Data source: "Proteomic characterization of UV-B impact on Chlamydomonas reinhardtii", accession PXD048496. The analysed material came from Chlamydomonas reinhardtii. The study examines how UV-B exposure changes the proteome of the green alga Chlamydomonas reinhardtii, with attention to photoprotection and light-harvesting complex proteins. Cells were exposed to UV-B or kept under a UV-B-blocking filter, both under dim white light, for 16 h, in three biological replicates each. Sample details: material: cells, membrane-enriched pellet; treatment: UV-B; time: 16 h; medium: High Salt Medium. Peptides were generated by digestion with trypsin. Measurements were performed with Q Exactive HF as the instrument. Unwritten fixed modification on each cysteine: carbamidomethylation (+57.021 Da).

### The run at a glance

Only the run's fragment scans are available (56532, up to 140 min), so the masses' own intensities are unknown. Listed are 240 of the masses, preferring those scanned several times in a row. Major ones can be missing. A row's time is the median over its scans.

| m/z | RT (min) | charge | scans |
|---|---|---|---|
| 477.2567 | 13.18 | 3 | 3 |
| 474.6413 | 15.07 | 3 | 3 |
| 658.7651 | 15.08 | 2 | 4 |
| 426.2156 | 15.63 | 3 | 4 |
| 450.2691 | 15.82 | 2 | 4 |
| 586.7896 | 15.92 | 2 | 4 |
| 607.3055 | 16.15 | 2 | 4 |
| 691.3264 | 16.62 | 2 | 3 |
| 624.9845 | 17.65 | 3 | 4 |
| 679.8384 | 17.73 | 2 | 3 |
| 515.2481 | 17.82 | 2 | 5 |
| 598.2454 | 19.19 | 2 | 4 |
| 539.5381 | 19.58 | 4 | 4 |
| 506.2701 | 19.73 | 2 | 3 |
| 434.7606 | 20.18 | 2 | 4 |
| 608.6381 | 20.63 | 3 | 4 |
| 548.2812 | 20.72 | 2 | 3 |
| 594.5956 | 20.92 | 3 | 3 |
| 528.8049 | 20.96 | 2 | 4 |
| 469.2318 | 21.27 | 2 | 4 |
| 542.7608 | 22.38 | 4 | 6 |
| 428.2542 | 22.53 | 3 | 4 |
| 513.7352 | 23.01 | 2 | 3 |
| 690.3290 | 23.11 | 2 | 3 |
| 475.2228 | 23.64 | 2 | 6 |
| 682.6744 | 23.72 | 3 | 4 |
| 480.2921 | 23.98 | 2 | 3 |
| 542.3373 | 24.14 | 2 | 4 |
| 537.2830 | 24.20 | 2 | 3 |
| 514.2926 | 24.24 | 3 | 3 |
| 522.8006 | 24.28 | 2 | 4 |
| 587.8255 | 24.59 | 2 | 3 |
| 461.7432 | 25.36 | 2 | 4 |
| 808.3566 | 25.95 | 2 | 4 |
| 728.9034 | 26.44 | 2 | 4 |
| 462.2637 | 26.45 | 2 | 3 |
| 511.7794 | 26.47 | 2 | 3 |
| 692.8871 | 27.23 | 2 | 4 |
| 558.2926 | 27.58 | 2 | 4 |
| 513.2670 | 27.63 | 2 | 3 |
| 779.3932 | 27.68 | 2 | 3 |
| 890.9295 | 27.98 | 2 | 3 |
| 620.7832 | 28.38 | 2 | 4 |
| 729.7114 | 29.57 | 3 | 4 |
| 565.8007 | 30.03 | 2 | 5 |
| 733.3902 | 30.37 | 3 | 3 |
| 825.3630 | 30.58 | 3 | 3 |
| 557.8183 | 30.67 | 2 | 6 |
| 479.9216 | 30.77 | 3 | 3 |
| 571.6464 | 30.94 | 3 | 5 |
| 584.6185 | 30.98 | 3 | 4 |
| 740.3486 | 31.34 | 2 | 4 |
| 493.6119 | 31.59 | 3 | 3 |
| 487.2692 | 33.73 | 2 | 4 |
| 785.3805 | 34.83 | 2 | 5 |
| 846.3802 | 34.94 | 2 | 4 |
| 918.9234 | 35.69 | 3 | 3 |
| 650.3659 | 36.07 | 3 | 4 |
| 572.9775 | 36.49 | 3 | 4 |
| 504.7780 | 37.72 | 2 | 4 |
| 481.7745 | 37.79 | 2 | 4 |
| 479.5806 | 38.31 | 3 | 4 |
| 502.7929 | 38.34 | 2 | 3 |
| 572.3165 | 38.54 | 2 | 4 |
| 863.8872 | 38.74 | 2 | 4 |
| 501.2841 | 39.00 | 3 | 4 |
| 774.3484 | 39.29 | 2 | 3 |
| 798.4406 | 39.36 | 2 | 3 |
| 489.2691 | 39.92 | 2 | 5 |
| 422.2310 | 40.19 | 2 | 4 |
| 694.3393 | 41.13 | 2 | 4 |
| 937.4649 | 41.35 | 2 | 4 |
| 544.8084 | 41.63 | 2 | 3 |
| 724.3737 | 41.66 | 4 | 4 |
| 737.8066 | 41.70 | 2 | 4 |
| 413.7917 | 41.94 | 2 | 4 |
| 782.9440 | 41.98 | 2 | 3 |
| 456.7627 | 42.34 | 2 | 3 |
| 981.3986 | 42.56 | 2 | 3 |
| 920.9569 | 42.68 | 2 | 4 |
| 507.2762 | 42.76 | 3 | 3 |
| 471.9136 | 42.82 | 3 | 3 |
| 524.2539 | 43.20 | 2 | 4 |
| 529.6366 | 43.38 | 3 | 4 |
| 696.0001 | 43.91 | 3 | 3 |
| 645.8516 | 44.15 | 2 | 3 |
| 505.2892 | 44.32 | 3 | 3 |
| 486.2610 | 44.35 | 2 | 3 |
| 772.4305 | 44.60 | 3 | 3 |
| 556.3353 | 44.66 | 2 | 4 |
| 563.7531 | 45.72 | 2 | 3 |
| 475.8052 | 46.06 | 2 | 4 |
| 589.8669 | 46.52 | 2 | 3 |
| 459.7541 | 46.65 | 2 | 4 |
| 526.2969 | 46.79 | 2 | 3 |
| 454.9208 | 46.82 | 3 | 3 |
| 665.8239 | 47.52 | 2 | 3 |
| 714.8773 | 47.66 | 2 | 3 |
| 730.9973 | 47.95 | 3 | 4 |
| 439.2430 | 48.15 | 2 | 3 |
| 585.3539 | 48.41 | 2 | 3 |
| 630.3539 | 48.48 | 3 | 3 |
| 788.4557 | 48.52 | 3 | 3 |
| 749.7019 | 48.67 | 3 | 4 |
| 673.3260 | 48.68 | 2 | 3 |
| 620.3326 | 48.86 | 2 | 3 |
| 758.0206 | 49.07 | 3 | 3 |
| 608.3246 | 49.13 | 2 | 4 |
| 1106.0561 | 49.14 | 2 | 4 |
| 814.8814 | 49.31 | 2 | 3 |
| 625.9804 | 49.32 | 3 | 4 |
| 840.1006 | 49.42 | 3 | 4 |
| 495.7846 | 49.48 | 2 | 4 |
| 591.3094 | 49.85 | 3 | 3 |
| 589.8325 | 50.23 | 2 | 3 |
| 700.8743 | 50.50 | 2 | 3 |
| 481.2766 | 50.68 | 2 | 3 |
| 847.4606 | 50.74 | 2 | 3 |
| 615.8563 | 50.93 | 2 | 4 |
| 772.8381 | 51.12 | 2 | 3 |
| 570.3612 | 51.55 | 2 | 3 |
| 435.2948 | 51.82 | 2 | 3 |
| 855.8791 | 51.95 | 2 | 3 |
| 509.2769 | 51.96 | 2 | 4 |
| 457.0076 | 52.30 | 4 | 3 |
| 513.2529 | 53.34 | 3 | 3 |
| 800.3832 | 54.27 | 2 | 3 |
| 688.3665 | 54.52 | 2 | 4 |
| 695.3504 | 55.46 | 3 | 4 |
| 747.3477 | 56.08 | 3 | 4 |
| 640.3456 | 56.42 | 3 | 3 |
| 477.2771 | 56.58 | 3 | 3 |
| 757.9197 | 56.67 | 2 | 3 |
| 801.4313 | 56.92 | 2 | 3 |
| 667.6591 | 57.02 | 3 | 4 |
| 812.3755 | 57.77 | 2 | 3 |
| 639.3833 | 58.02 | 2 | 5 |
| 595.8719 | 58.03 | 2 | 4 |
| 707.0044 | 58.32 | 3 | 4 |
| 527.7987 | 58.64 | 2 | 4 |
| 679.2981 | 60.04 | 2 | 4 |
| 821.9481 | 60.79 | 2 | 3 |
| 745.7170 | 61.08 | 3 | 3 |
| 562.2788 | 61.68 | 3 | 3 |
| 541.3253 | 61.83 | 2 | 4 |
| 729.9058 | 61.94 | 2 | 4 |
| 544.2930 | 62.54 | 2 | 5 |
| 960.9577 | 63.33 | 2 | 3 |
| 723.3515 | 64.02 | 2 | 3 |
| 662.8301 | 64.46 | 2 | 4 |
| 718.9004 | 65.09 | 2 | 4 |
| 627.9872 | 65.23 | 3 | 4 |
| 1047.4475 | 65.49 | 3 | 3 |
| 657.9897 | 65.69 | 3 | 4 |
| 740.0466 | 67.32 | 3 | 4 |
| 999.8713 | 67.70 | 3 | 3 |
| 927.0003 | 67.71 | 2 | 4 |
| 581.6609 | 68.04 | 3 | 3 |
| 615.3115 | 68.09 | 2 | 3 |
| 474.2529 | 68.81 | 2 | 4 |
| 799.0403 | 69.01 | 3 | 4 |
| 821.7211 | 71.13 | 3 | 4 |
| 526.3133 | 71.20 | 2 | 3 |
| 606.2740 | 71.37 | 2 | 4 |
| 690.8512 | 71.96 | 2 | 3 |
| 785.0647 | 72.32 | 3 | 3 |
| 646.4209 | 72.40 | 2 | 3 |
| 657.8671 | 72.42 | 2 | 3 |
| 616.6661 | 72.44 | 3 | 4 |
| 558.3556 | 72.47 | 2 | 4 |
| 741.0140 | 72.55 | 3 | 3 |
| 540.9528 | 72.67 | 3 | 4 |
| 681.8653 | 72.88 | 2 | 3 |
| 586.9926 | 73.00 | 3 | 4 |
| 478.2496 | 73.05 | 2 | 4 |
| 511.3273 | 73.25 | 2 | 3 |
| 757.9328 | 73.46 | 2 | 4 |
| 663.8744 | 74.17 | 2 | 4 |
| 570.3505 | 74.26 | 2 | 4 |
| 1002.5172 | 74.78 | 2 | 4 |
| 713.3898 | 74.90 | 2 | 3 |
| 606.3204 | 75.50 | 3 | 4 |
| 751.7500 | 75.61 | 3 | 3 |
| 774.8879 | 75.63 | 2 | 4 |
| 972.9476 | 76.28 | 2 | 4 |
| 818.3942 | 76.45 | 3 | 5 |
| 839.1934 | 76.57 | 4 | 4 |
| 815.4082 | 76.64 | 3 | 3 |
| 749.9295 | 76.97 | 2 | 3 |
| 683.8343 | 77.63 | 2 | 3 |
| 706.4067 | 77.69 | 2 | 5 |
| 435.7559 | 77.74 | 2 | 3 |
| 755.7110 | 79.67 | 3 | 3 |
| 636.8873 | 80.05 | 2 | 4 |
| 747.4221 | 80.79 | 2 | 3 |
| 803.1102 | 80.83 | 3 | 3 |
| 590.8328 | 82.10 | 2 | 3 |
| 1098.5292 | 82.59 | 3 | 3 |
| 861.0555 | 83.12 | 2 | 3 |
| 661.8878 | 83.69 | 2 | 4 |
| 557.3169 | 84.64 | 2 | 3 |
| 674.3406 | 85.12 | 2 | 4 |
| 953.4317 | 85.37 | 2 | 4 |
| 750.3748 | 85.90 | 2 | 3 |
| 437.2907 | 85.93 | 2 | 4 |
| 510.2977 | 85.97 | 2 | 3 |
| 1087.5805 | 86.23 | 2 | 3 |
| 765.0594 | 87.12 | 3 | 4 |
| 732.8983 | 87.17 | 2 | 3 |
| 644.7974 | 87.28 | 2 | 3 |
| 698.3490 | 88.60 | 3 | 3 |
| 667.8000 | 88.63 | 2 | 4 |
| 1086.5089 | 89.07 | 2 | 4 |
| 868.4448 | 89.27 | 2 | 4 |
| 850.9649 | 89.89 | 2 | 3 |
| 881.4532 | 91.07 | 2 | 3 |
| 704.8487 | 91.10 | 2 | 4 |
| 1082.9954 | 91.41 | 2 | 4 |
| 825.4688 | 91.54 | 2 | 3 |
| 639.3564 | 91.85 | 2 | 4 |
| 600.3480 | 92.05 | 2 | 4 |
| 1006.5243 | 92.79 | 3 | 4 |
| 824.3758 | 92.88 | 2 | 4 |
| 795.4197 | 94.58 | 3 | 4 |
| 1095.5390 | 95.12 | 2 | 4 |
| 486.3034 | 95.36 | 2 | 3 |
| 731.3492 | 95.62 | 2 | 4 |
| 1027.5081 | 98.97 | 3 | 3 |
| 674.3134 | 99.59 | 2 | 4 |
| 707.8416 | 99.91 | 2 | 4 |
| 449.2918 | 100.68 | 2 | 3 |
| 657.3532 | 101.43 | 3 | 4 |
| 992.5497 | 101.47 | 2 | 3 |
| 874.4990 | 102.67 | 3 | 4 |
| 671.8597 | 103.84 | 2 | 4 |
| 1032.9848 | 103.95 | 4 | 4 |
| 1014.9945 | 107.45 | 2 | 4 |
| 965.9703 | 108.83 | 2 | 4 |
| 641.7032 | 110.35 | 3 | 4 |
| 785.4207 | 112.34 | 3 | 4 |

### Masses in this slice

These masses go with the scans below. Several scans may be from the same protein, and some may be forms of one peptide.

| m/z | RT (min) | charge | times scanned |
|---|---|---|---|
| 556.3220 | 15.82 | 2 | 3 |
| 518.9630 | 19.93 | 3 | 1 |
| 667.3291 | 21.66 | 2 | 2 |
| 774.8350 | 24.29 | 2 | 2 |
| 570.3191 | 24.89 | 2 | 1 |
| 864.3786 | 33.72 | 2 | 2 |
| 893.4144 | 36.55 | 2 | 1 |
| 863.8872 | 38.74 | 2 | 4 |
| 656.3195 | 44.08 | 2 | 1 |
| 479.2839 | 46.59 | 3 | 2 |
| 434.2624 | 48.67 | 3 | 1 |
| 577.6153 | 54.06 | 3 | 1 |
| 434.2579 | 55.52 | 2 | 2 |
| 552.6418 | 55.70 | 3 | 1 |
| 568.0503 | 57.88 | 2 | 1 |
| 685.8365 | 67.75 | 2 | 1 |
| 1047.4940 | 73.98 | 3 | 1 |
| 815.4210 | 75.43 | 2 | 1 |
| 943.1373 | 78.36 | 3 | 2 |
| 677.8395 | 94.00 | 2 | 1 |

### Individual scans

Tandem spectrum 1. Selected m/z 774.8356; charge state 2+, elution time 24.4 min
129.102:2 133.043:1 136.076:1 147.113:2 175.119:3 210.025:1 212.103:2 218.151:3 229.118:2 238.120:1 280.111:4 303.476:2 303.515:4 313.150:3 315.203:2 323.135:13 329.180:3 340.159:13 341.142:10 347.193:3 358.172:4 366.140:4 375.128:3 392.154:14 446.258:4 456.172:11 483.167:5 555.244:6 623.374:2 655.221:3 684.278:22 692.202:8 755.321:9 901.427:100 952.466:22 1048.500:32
Rank 1: [-17.0265]-QGATCFPDDQVEAK
Confidence: firm, 99%
From: Uncharacterized protein (CHLRE_16g663450v5, A0A2K3CTP3)
Identified fragments:
147.113 → y1
218.151 → y2
347.193 → y3
446.258 → y4
901.427 → y8
1048.500 → y9
341.142 → b4
129.102 → y1-H2O
329.180 → y3-H2O
323.135 → b4-H2O
483.167 → b5-H2O
212.103 → a3
313.150 → a4
229.118 → internal-VE
456.172 → internal-PDDQ
555.244 → internal-PDDQV
133.043 → imm C(cam)

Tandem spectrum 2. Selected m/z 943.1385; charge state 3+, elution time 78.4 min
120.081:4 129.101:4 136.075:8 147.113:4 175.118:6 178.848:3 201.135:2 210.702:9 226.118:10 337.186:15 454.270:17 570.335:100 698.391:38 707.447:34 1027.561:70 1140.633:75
Rank 1: VPASVPISYNFDSYM[+15.9949]LTEVQPGQLR
Confidence: good, 90%
From: cytochrome-c oxidase (cox2b, Q9AU02)
Identified fragments:
175.118 → y1
570.335 → y5
698.391 → y6
1027.561 → y9
1140.633 → y10
454.270 → b5
337.186 → b4-H2O
226.118 → internal-QP
120.081 → imm F
136.075 → imm Y

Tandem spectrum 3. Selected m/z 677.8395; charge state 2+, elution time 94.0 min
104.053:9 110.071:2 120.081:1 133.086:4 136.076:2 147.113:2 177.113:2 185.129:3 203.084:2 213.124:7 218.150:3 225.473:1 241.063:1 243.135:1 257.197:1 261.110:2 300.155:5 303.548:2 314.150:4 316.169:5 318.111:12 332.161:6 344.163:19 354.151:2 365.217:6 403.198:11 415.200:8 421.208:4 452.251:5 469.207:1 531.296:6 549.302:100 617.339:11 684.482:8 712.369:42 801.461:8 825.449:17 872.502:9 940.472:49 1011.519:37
Rank 1: [+27.9949]-AIMADLYPSFAK
Confidence: good, 90%
From: Photosystem I P700 chlorophyll a apoprotein A1 (psaA, P12154)
Identified fragments:
147.113 → y1
218.150 → y2
365.217 → y3
452.251 → y4
549.302 → y5
712.369 → y6
825.449 → y7
940.472 → y8
1011.519 → y9
213.124 → b2
344.163 → b3
415.200 → b4
531.296 → y5-H2O
185.129 → a2
316.169 → a3
203.084 → internal-MA
300.155 → internal-ADL
314.150 → internal-PSF-H2O
318.111 → internal-MAD
332.161 → internal-PSF
403.198 → internal-PSFA
104.053 → imm M
120.081 → imm F
136.076 → imm Y

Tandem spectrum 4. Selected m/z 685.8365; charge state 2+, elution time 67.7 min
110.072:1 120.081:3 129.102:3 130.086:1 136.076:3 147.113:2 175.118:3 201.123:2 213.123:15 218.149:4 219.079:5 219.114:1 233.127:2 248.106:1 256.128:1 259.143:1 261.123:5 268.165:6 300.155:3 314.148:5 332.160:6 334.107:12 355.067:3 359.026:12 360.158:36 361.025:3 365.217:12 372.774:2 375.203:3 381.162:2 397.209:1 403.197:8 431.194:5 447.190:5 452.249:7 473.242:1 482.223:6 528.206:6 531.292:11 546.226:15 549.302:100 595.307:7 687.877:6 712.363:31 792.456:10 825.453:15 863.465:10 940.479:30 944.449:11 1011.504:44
Relative to scan 3, the neutral mass is about 15.99 Da heavier. Shared peaks include that scan's y2, y3, y4, y5, y6, y7, y8 and y9. Moved by the same mass: scan 3's b3 to 360.158, b4 to 431.194.
Rank 1: [+27.9949]-AIM[+15.9949]ADLYPSFAK
Confidence: good, 90%
From: Photosystem I P700 chlorophyll a apoprotein A1 (psaA, P12154)
Identified fragments:
147.113 → y1
218.149 → y2
365.217 → y3
452.249 → y4
549.302 → y5
712.363 → y6
825.453 → y7
940.479 → y8
1011.504 → y9
213.123 → b2
360.158 → b3
431.194 → b4
546.226 → b5
129.102 → y1-H2O
130.086 → y1-NH3
201.123 → y2-NH3
531.292 → y5-H2O
482.223 → b5-CH4SO
528.206 → b5-H2O
595.307 → b6-CH4SO
332.160 → a3
403.197 → a4
219.079 → internal-M[+15.9949]A
219.114 → internal-FA
261.123 → internal-IM[+15.9949]
300.155 → internal-ADL
334.107 → internal-M[+15.9949]AD
447.190 → internal-IM[+15.9949]AD
120.081 → imm F
136.076 → imm Y

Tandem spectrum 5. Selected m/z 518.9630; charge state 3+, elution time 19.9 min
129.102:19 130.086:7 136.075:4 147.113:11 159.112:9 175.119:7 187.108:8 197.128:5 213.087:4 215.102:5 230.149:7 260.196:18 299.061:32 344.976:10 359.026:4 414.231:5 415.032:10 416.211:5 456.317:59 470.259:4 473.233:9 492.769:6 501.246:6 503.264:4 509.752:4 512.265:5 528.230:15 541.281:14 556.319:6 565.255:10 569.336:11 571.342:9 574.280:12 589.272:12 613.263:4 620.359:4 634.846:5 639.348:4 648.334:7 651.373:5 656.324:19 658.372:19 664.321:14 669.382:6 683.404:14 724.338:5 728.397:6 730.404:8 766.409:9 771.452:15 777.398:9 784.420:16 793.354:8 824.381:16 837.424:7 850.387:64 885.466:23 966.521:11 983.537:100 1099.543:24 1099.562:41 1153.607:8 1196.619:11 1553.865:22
Rank 1: [+27.9949]-SVTKKPDLSDPVLK
Confidence: good, 85%
From: Cytochrome b6-f complex subunit 4 (petD, P23230)
Identified fragments:
147.113 → y1
260.196 → y2
456.317 → y4
571.342 → y5
658.372 → y6
771.452 → y7
983.537 → y9
556.319 → y10^2
620.359 → y11^2
215.102 → b2
669.382 → b6
784.420 → b7
492.769 → b9^2
1099.562 → b10
1196.619 → b11
648.334 → b12^2
129.102 → y1-H2O
130.086 → y1-NH3
651.373 → b6-H2O
766.409 → b7-H2O
966.521 → b9-H2O
541.281 → b10-H2O^2
639.348 → b12-H2O^2
187.108 → a2
197.128 → internal-PV
213.087 → internal-PD
230.149 → internal-TK
528.230 → internal-PDLSD

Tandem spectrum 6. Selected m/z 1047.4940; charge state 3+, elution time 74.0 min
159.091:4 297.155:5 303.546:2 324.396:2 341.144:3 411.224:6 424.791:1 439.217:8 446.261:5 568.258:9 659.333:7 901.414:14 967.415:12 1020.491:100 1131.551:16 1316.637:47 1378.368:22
Rank 1: [-17.0265]-QLDVEVEGGGLKEDDAWPAQPQDAYGLEK
Confidence: tentative, 60%
From: NAD-dependent epimerase/dehydratase domain-containing protein (CHLRE_01g019250v5, A8HPS2), if the peptide is right
Identified fragments:
446.261 → y4
1020.491 → y9
1316.637 → y12
439.217 → b4
568.258 → b5
967.415 → b10
411.224 → a4
297.155 → internal-PAQ
341.144 → internal-PQD
159.091 → imm W

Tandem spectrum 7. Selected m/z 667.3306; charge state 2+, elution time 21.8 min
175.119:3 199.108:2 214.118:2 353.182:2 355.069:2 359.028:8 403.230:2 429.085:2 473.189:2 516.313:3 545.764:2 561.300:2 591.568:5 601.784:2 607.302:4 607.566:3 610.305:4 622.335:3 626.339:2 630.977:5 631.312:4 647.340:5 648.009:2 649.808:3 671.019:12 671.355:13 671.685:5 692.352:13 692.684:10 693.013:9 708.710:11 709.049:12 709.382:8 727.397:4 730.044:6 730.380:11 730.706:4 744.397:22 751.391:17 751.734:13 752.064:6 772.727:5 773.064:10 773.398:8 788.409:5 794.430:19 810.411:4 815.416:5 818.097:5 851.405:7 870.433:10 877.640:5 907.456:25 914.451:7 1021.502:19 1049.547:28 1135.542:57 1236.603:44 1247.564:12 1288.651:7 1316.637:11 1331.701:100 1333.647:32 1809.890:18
Rank 1: PTNNYNNLLDR
Confidence: firm, 99%
From: Photosystem I P700 chlorophyll a apoprotein A1 (psaA, P12154)
Identified fragments:
175.119 → y1
403.230 → y3
516.313 → y4
744.397 → y6
907.456 → y7
1021.502 → y8
1135.542 → y9
1236.603 → y10
199.108 → b2
1333.647 → prec

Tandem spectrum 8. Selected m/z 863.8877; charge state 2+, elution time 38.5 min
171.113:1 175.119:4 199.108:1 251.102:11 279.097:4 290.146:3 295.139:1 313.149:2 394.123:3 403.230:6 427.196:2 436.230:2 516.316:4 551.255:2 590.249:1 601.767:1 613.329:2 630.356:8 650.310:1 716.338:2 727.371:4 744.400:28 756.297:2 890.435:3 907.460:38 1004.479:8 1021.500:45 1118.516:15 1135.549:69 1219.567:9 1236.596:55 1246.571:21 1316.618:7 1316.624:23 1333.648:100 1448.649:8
Against scan 7, this peptide measures about 393.11 Da heavier. Shared peaks include scan 7's y1, y3, y4, y6, y7, y8, y9 and y10.
Rank 1: DYDPTNNYNNLLDR
Confidence: firm, 99%
From: Photosystem I P700 chlorophyll a apoprotein A1 (psaA, P12154)
Identified fragments:
175.119 → y1
290.146 → y2
403.230 → y3
516.316 → y4
630.356 → y5
744.400 → y6
907.460 → y7
1021.500 → y8
1135.549 → y9
1236.596 → y10
1333.648 → y11
279.097 → b2
394.123 → b3
613.329 → y5-NH3
727.371 → y6-NH3
890.435 → y7-NH3
1004.479 → y8-NH3
1118.516 → y9-NH3
1219.567 → y10-NH3
1316.624 → y11-NH3
251.102 → a2
171.113 → internal-PT-CO
199.108 → internal-PT
295.139 → internal-PTN-H2O
313.149 → internal-PTN
427.196 → internal-PTNN

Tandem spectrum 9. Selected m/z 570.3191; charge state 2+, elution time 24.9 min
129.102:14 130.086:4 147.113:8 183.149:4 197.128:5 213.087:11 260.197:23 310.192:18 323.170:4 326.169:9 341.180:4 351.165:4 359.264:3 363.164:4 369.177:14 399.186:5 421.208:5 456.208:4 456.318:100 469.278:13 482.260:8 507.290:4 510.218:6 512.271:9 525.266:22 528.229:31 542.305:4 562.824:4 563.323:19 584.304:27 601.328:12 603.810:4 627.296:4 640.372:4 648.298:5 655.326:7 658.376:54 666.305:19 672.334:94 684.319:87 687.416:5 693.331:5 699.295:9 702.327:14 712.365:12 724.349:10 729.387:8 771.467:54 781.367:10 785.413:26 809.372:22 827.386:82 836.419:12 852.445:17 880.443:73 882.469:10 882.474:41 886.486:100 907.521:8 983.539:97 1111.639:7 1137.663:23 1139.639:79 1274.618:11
Against scan 5, the neutral mass is about 415.24 Da lighter. Recurring here: scan 5's y1, y2, y4, y6, y7 and y9. Moved by the same mass: scan 5's b7 to 369.177 (b3 here), b10 to 684.319 (b6 here), b11 to 781.367 (b7 here).
Rank 1: [+27.9949]-KPDLSDPVLK
Confidence: good, 90%
From: Cytochrome b6-f complex subunit 4 (petD, P23230)
Identified fragments:
147.113 → y1
260.197 → y2
359.264 → y3
456.318 → y4
658.376 → y6
771.467 → y7
886.486 → y8
983.539 → y9
369.177 → b3
482.260 → b4
684.319 → b6
781.367 → b7
880.443 → b8
130.086 → y1-NH3
640.372 → y6-H2O
351.165 → b3-H2O
666.305 → b6-H2O
129.102 → a1
341.180 → a3
852.445 → a8
197.128 → internal-PV
213.087 → internal-PD
326.169 → internal-PDL
399.186 → internal-SDPV
528.229 → internal-PDLSD

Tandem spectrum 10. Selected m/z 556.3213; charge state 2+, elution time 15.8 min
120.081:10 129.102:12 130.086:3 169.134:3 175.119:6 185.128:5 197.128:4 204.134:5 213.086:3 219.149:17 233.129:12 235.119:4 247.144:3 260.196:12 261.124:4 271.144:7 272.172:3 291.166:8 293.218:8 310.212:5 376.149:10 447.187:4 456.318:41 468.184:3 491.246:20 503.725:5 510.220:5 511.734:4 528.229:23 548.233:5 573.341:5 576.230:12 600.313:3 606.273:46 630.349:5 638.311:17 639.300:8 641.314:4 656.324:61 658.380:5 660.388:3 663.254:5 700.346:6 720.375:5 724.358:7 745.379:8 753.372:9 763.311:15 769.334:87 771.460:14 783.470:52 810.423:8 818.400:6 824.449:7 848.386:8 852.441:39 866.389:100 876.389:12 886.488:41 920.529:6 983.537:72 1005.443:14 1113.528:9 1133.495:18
Compared with scan 9, the neutral mass is about 28.00 Da lighter. Shared peaks include scan 9's y2, y4, y6, y7, y8 and y9. Shifted by that mass: scan 9's b6 to 656.324, b7 to 753.372, b8 to 852.441.
Rank 1: KPDLSDPVLK
Confidence: firm, 99%
From: Cytochrome b6-f complex subunit 4 (petD, P23230)
Identified fragments:
260.196 → y2
456.318 → y4
658.380 → y6
771.460 → y7
886.488 → y8
983.537 → y9
656.324 → b6
753.372 → b7
852.441 → b8
129.102 → y1-H2O
130.086 → y1-NH3
638.311 → b6-H2O
639.300 → b6-NH3
824.449 → a8
310.212 → internal-PVL
528.229 → internal-PDLSD
Likely also present: FVPYDAESGK [z=2] - y2 204.134, b2 247.144, y3 291.166, y5 491.246, y6 606.273, y7 769.334, y8 866.389

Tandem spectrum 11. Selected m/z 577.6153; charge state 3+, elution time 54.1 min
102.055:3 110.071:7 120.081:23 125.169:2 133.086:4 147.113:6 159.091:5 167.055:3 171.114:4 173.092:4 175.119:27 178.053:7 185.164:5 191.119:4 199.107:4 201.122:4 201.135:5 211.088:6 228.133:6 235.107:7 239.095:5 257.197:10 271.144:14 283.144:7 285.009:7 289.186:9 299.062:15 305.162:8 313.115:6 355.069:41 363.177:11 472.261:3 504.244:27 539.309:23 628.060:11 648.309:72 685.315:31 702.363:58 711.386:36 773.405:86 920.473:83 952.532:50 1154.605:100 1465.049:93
Rank 1: TAQYAFEFAYLNHR
Confidence: good, 90%
From: Isopropylmalate dehydrogenase-like domain-containing protein (CHLRE_17g728800v5, A8J6V1)
Identified fragments:
175.119 → y1
539.309 → y4
702.363 → y5
773.405 → y6
920.473 → y7
173.092 → b2
283.144 → b3-H2O
102.055 → imm E
110.071 → imm H
120.081 → imm F

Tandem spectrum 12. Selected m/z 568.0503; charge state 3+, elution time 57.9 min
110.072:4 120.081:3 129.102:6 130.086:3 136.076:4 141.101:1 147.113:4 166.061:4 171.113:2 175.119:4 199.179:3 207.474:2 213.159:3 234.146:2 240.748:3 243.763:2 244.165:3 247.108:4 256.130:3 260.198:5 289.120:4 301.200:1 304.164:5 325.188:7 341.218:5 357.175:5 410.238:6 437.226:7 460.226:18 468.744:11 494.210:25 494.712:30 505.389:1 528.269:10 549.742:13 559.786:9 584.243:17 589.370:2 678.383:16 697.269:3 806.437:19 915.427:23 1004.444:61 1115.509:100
Rank 1: none found

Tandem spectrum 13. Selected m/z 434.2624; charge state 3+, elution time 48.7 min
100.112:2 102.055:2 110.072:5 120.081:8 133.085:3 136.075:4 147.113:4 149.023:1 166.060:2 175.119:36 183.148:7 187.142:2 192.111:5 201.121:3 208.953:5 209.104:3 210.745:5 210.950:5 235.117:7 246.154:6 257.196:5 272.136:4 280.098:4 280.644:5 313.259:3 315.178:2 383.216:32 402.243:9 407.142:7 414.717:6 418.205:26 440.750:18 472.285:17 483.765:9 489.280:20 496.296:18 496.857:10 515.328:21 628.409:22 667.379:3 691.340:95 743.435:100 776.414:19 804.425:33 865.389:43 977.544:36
Rank 1: IPLPHDLLLNR
Confidence: firm, 99%
From: Photosystem I P700 chlorophyll a apoprotein A1 (psaA, P12154)
Identified fragments:
175.119 → y1
402.243 → y3
515.328 → y4
628.409 → y5
743.435 → y6
440.750 → y7^2
977.544 → y8
489.280 → y8^2
272.136 → y2-NH3
183.148 → a2
235.117 → internal-PH
110.072 → imm H

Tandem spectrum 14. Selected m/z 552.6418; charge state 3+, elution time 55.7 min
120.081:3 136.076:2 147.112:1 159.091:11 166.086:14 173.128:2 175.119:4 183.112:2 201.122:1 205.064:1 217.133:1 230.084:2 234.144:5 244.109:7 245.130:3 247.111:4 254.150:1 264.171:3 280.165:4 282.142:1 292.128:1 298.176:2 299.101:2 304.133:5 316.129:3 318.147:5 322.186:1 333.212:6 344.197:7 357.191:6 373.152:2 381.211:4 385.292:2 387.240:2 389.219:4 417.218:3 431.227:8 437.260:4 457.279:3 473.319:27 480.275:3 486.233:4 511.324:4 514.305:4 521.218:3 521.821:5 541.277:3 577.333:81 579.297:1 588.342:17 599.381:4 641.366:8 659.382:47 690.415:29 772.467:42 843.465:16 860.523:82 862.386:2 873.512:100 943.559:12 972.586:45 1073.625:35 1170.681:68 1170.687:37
Rank 1: LGWEPTVTLADGLKR
Confidence: firm, 99%
From: NAD-dependent epimerase/dehydratase domain-containing protein (CHLRE_01g019250v5, A8HPS2)
Identified fragments:
175.119 → y1
473.319 → y4
588.342 → y5
659.382 → y6
772.467 → y7
873.512 → y8
437.260 → y8^2
972.586 → y9
1073.625 → y10
1170.687 → y11
357.191 → b3
486.233 → b4
641.366 → y6-H2O
577.333 → y11-NH3^2
173.128 → internal-TV-CO
183.112 → internal-TV-H2O
201.122 → internal-TV
244.109 → internal-GW
280.165 → internal-PTV-H2O
298.176 → internal-PTV
316.129 → internal-WE
373.152 → internal-GWE
159.091 → imm W

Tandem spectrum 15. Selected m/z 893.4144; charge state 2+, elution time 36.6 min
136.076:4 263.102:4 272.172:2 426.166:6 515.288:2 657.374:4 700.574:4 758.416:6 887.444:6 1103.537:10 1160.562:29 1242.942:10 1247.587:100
Rank 1: FDYLSGSEETAAGSVPR
Confidence: firm, 99%
From: Isopropylmalate dehydrogenase-like domain-containing protein (CHLRE_17g728800v5, A8J6V1)
Identified fragments:
272.172 → y2
515.288 → y5
657.374 → y7
758.416 → y8
887.444 → y9
1103.537 → y11
1160.562 → y12
1247.587 → y13
263.102 → b2
426.166 → b3
136.076 → imm Y

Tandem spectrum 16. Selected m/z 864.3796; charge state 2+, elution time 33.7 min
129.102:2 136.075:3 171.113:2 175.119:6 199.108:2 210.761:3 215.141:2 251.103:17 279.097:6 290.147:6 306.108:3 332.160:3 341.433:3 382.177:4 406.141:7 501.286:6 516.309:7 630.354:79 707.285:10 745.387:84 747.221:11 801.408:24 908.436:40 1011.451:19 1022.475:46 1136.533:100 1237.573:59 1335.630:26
Relative to scan 8, this peptide measures about 0.98 Da heavier. The peaks in common include that scan's b2, y1, y2, y4 and y5. Moved by the same mass: that scan's y6 to 745.387, y7 to 908.436, y8 to 1022.475, y9 to 1136.533, y10 to 1237.573.
Rank 1: DYDPTNNYN[+0.9840]NLLDR
Confidence: good, 90%
Lower-ranked matches: DYDPTNNYNN[+0.9840]LLDR, speculative, 5%
Too few site-determining ions to place the modification firmly.
From: Photosystem I P700 chlorophyll a apoprotein A1 (psaA, P12154)
Identified fragments for the leading candidate:
175.119 → y1
290.147 → y2
516.309 → y4
630.354 → y5
745.387 → y6
908.436 → y7
1022.475 → y8
1136.533 → y9
1237.573 → y10
279.097 → b2
251.103 → a2
171.113 → internal-PT-CO
199.108 → internal-PT
136.075 → imm Y

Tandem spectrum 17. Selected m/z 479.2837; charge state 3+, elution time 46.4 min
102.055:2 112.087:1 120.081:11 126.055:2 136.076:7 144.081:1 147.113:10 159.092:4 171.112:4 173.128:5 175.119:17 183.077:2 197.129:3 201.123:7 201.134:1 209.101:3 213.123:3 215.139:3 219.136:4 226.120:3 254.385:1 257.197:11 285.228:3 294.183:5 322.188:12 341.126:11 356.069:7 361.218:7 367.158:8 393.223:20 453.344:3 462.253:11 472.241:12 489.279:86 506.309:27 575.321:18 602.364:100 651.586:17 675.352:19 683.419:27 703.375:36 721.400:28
Rank 1: AIHAISQIIQSVR
Confidence: firm, 99%
From: Uncharacterized protein (CHLRE_16g663450v5, A0A2K3CTP3)
Identified fragments:
175.119 → y1
361.218 → y3
489.279 → y4
602.364 → y5
322.188 → b3
393.223 → b4
506.309 → b5
721.400 → b7
173.128 → internal-IS-CO
201.123 → internal-IS
112.087 → imm R-NH3

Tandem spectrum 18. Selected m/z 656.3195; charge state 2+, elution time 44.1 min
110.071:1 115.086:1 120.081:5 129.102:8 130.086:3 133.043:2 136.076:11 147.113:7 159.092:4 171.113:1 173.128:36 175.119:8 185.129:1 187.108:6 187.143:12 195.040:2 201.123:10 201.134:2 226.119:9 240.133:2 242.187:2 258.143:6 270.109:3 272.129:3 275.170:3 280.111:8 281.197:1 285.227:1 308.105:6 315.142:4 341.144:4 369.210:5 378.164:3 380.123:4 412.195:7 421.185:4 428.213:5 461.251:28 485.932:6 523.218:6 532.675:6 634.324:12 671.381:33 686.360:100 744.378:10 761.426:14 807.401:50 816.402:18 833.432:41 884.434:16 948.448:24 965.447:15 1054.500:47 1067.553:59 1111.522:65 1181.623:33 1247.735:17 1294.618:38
Rank 1: TVYDFPQWQK
Confidence: firm, 99%
From: Uncharacterized protein (CHLRE_16g663450v5, A0A2K3CTP3)
Identified fragments:
147.113 → y1
275.170 → y2
461.251 → y3
686.360 → y5
833.432 → y6
948.448 → y7
1111.522 → y8
201.123 → b2
129.102 → y1-H2O
130.086 → y1-NH3
258.143 → y2-NH3
816.402 → y6-NH3
173.128 → a2
226.119 → internal-PQ
315.142 → internal-QW
378.164 → internal-VYD
412.195 → internal-PQW
523.218 → internal-YDFP
120.081 → imm F
136.076 → imm Y
159.092 → imm W

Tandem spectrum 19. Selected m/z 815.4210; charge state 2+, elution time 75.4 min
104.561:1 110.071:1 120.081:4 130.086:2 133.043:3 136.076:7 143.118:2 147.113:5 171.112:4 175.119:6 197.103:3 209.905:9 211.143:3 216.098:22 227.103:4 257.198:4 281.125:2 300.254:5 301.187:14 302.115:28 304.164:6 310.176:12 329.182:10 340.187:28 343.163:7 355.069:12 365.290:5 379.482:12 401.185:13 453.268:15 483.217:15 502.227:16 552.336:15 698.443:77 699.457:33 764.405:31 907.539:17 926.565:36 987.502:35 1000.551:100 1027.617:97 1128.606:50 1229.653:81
Rank 1: [+27.9949]-ICVTGAGGFIASHLAK
Confidence: tentative, 40%
From: NAD-dependent epimerase/dehydratase domain-containing protein (CHLRE_01g019250v5, A8HPS2), if the peptide is right
Identified fragments:
147.113 → y1
1000.551 → y10
1128.606 → y12
1229.653 → y13
302.115 → b2
401.185 → b3
502.227 → b4
130.086 → y1-NH3
329.182 → internal-VTGA
110.071 → imm H
120.081 → imm F
133.043 → imm C(cam)

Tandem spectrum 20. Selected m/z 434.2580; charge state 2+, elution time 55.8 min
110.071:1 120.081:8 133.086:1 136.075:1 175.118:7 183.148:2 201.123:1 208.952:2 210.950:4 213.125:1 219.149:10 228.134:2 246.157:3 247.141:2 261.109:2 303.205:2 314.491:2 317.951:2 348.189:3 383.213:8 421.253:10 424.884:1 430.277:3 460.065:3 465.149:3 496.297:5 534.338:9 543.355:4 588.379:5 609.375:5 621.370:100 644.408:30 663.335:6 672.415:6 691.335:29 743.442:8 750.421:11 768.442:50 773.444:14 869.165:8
Rank 1: VFSLFVR
Confidence: good, 95%
From: PsbP C-terminal domain-containing protein (CHLRE_03g198850v5, A8IXV0)
Identified fragments:
175.118 → y1
421.253 → y3
534.338 → y4
621.370 → y5
768.442 → y6
247.141 → b2
750.421 → y6-H2O
219.149 → a2
201.123 → internal-SL
348.189 → internal-FSL
120.081 → imm F

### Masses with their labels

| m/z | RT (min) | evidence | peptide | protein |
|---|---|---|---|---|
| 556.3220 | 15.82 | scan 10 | KPDLSDPVLK | petD |
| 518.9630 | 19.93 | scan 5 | [+27.9949]-SVTKKPDLSDPVLK | petD |
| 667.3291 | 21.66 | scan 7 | PTNNYNNLLDR | psaA |
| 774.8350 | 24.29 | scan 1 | [-17.0265]-QGATCFPDDQVEAK | Uncharacterized protein (A0A2K3CTP3) |
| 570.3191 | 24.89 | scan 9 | [+27.9949]-KPDLSDPVLK | petD |
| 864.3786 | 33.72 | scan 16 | DYDPTNNYN[+0.9840]NLLDR (site uncertain) | psaA |
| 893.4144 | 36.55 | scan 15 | FDYLSGSEETAAGSVPR | Isopropylmalate dehydrogenase-like domain-containing protein (A8J6V1) |
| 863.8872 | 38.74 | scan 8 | DYDPTNNYNNLLDR | psaA |
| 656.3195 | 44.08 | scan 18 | TVYDFPQWQK | Uncharacterized protein (A0A2K3CTP3) |
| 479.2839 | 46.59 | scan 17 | AIHAISQIIQSVR | Uncharacterized protein (A0A2K3CTP3) |
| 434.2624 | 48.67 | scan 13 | IPLPHDLLLNR | psaA |
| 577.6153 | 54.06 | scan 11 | TAQYAFEFAYLNHR | Isopropylmalate dehydrogenase-like domain-containing protein (A8J6V1) |
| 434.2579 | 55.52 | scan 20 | VFSLFVR | PsbP C-terminal domain-containing protein (A8IXV0) |
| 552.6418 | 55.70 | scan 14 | LGWEPTVTLADGLKR | NAD-dependent epimerase/dehydratase domain-containing protein (A8HPS2) |
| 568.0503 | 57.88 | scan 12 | unknown | - |
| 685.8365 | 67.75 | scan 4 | [+27.9949]-AIM[+15.9949]ADLYPSFAK | psaA |
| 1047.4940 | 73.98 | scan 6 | [-17.0265]-QLDVEVEGGGLKEDDAWPAQPQDAYGLEK (uncertain) | NAD-dependent epimerase/dehydratase domain-containing protein (A8HPS2), if the peptide is right |
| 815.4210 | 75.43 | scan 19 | [+27.9949]-ICVTGAGGFIASHLAK (only a guess) | NAD-dependent epimerase/dehydratase domain-containing protein (A8HPS2), if the peptide is right |
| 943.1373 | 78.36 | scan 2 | VPASVPISYNFDSYM[+15.9949]LTEVQPGQLR | cox2b |
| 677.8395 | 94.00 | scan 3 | [+27.9949]-AIMADLYPSFAK | psaA |

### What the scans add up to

- Scans 1, 17 and 18: 3 peptides of Uncharacterized protein (CHLRE_16g663450v5, A0A2K3CTP3). These scans cover residues 75-84, 192-205 and 255-267 of its 466 residues.
- Scans 3, 4, 7, 8, 13 and 16: 4 peptides of Photosystem I P700 chlorophyll a apoprotein A1 (psaA, P12154). These scans cover residues 237-259 and 416-429 of its 751 residues.
- Scans 5, 9 and 10: 2 peptides of Cytochrome b6-f complex subunit 4 (petD, P23230). These scans cover residues 2-15 of its 160 residues.
- Scans 11 and 15: 2 peptides of Isopropylmalate dehydrogenase-like domain-containing protein (CHLRE_17g728800v5, A8J6V1). These scans cover residues 76-92 and 197-210 of its 384 residues.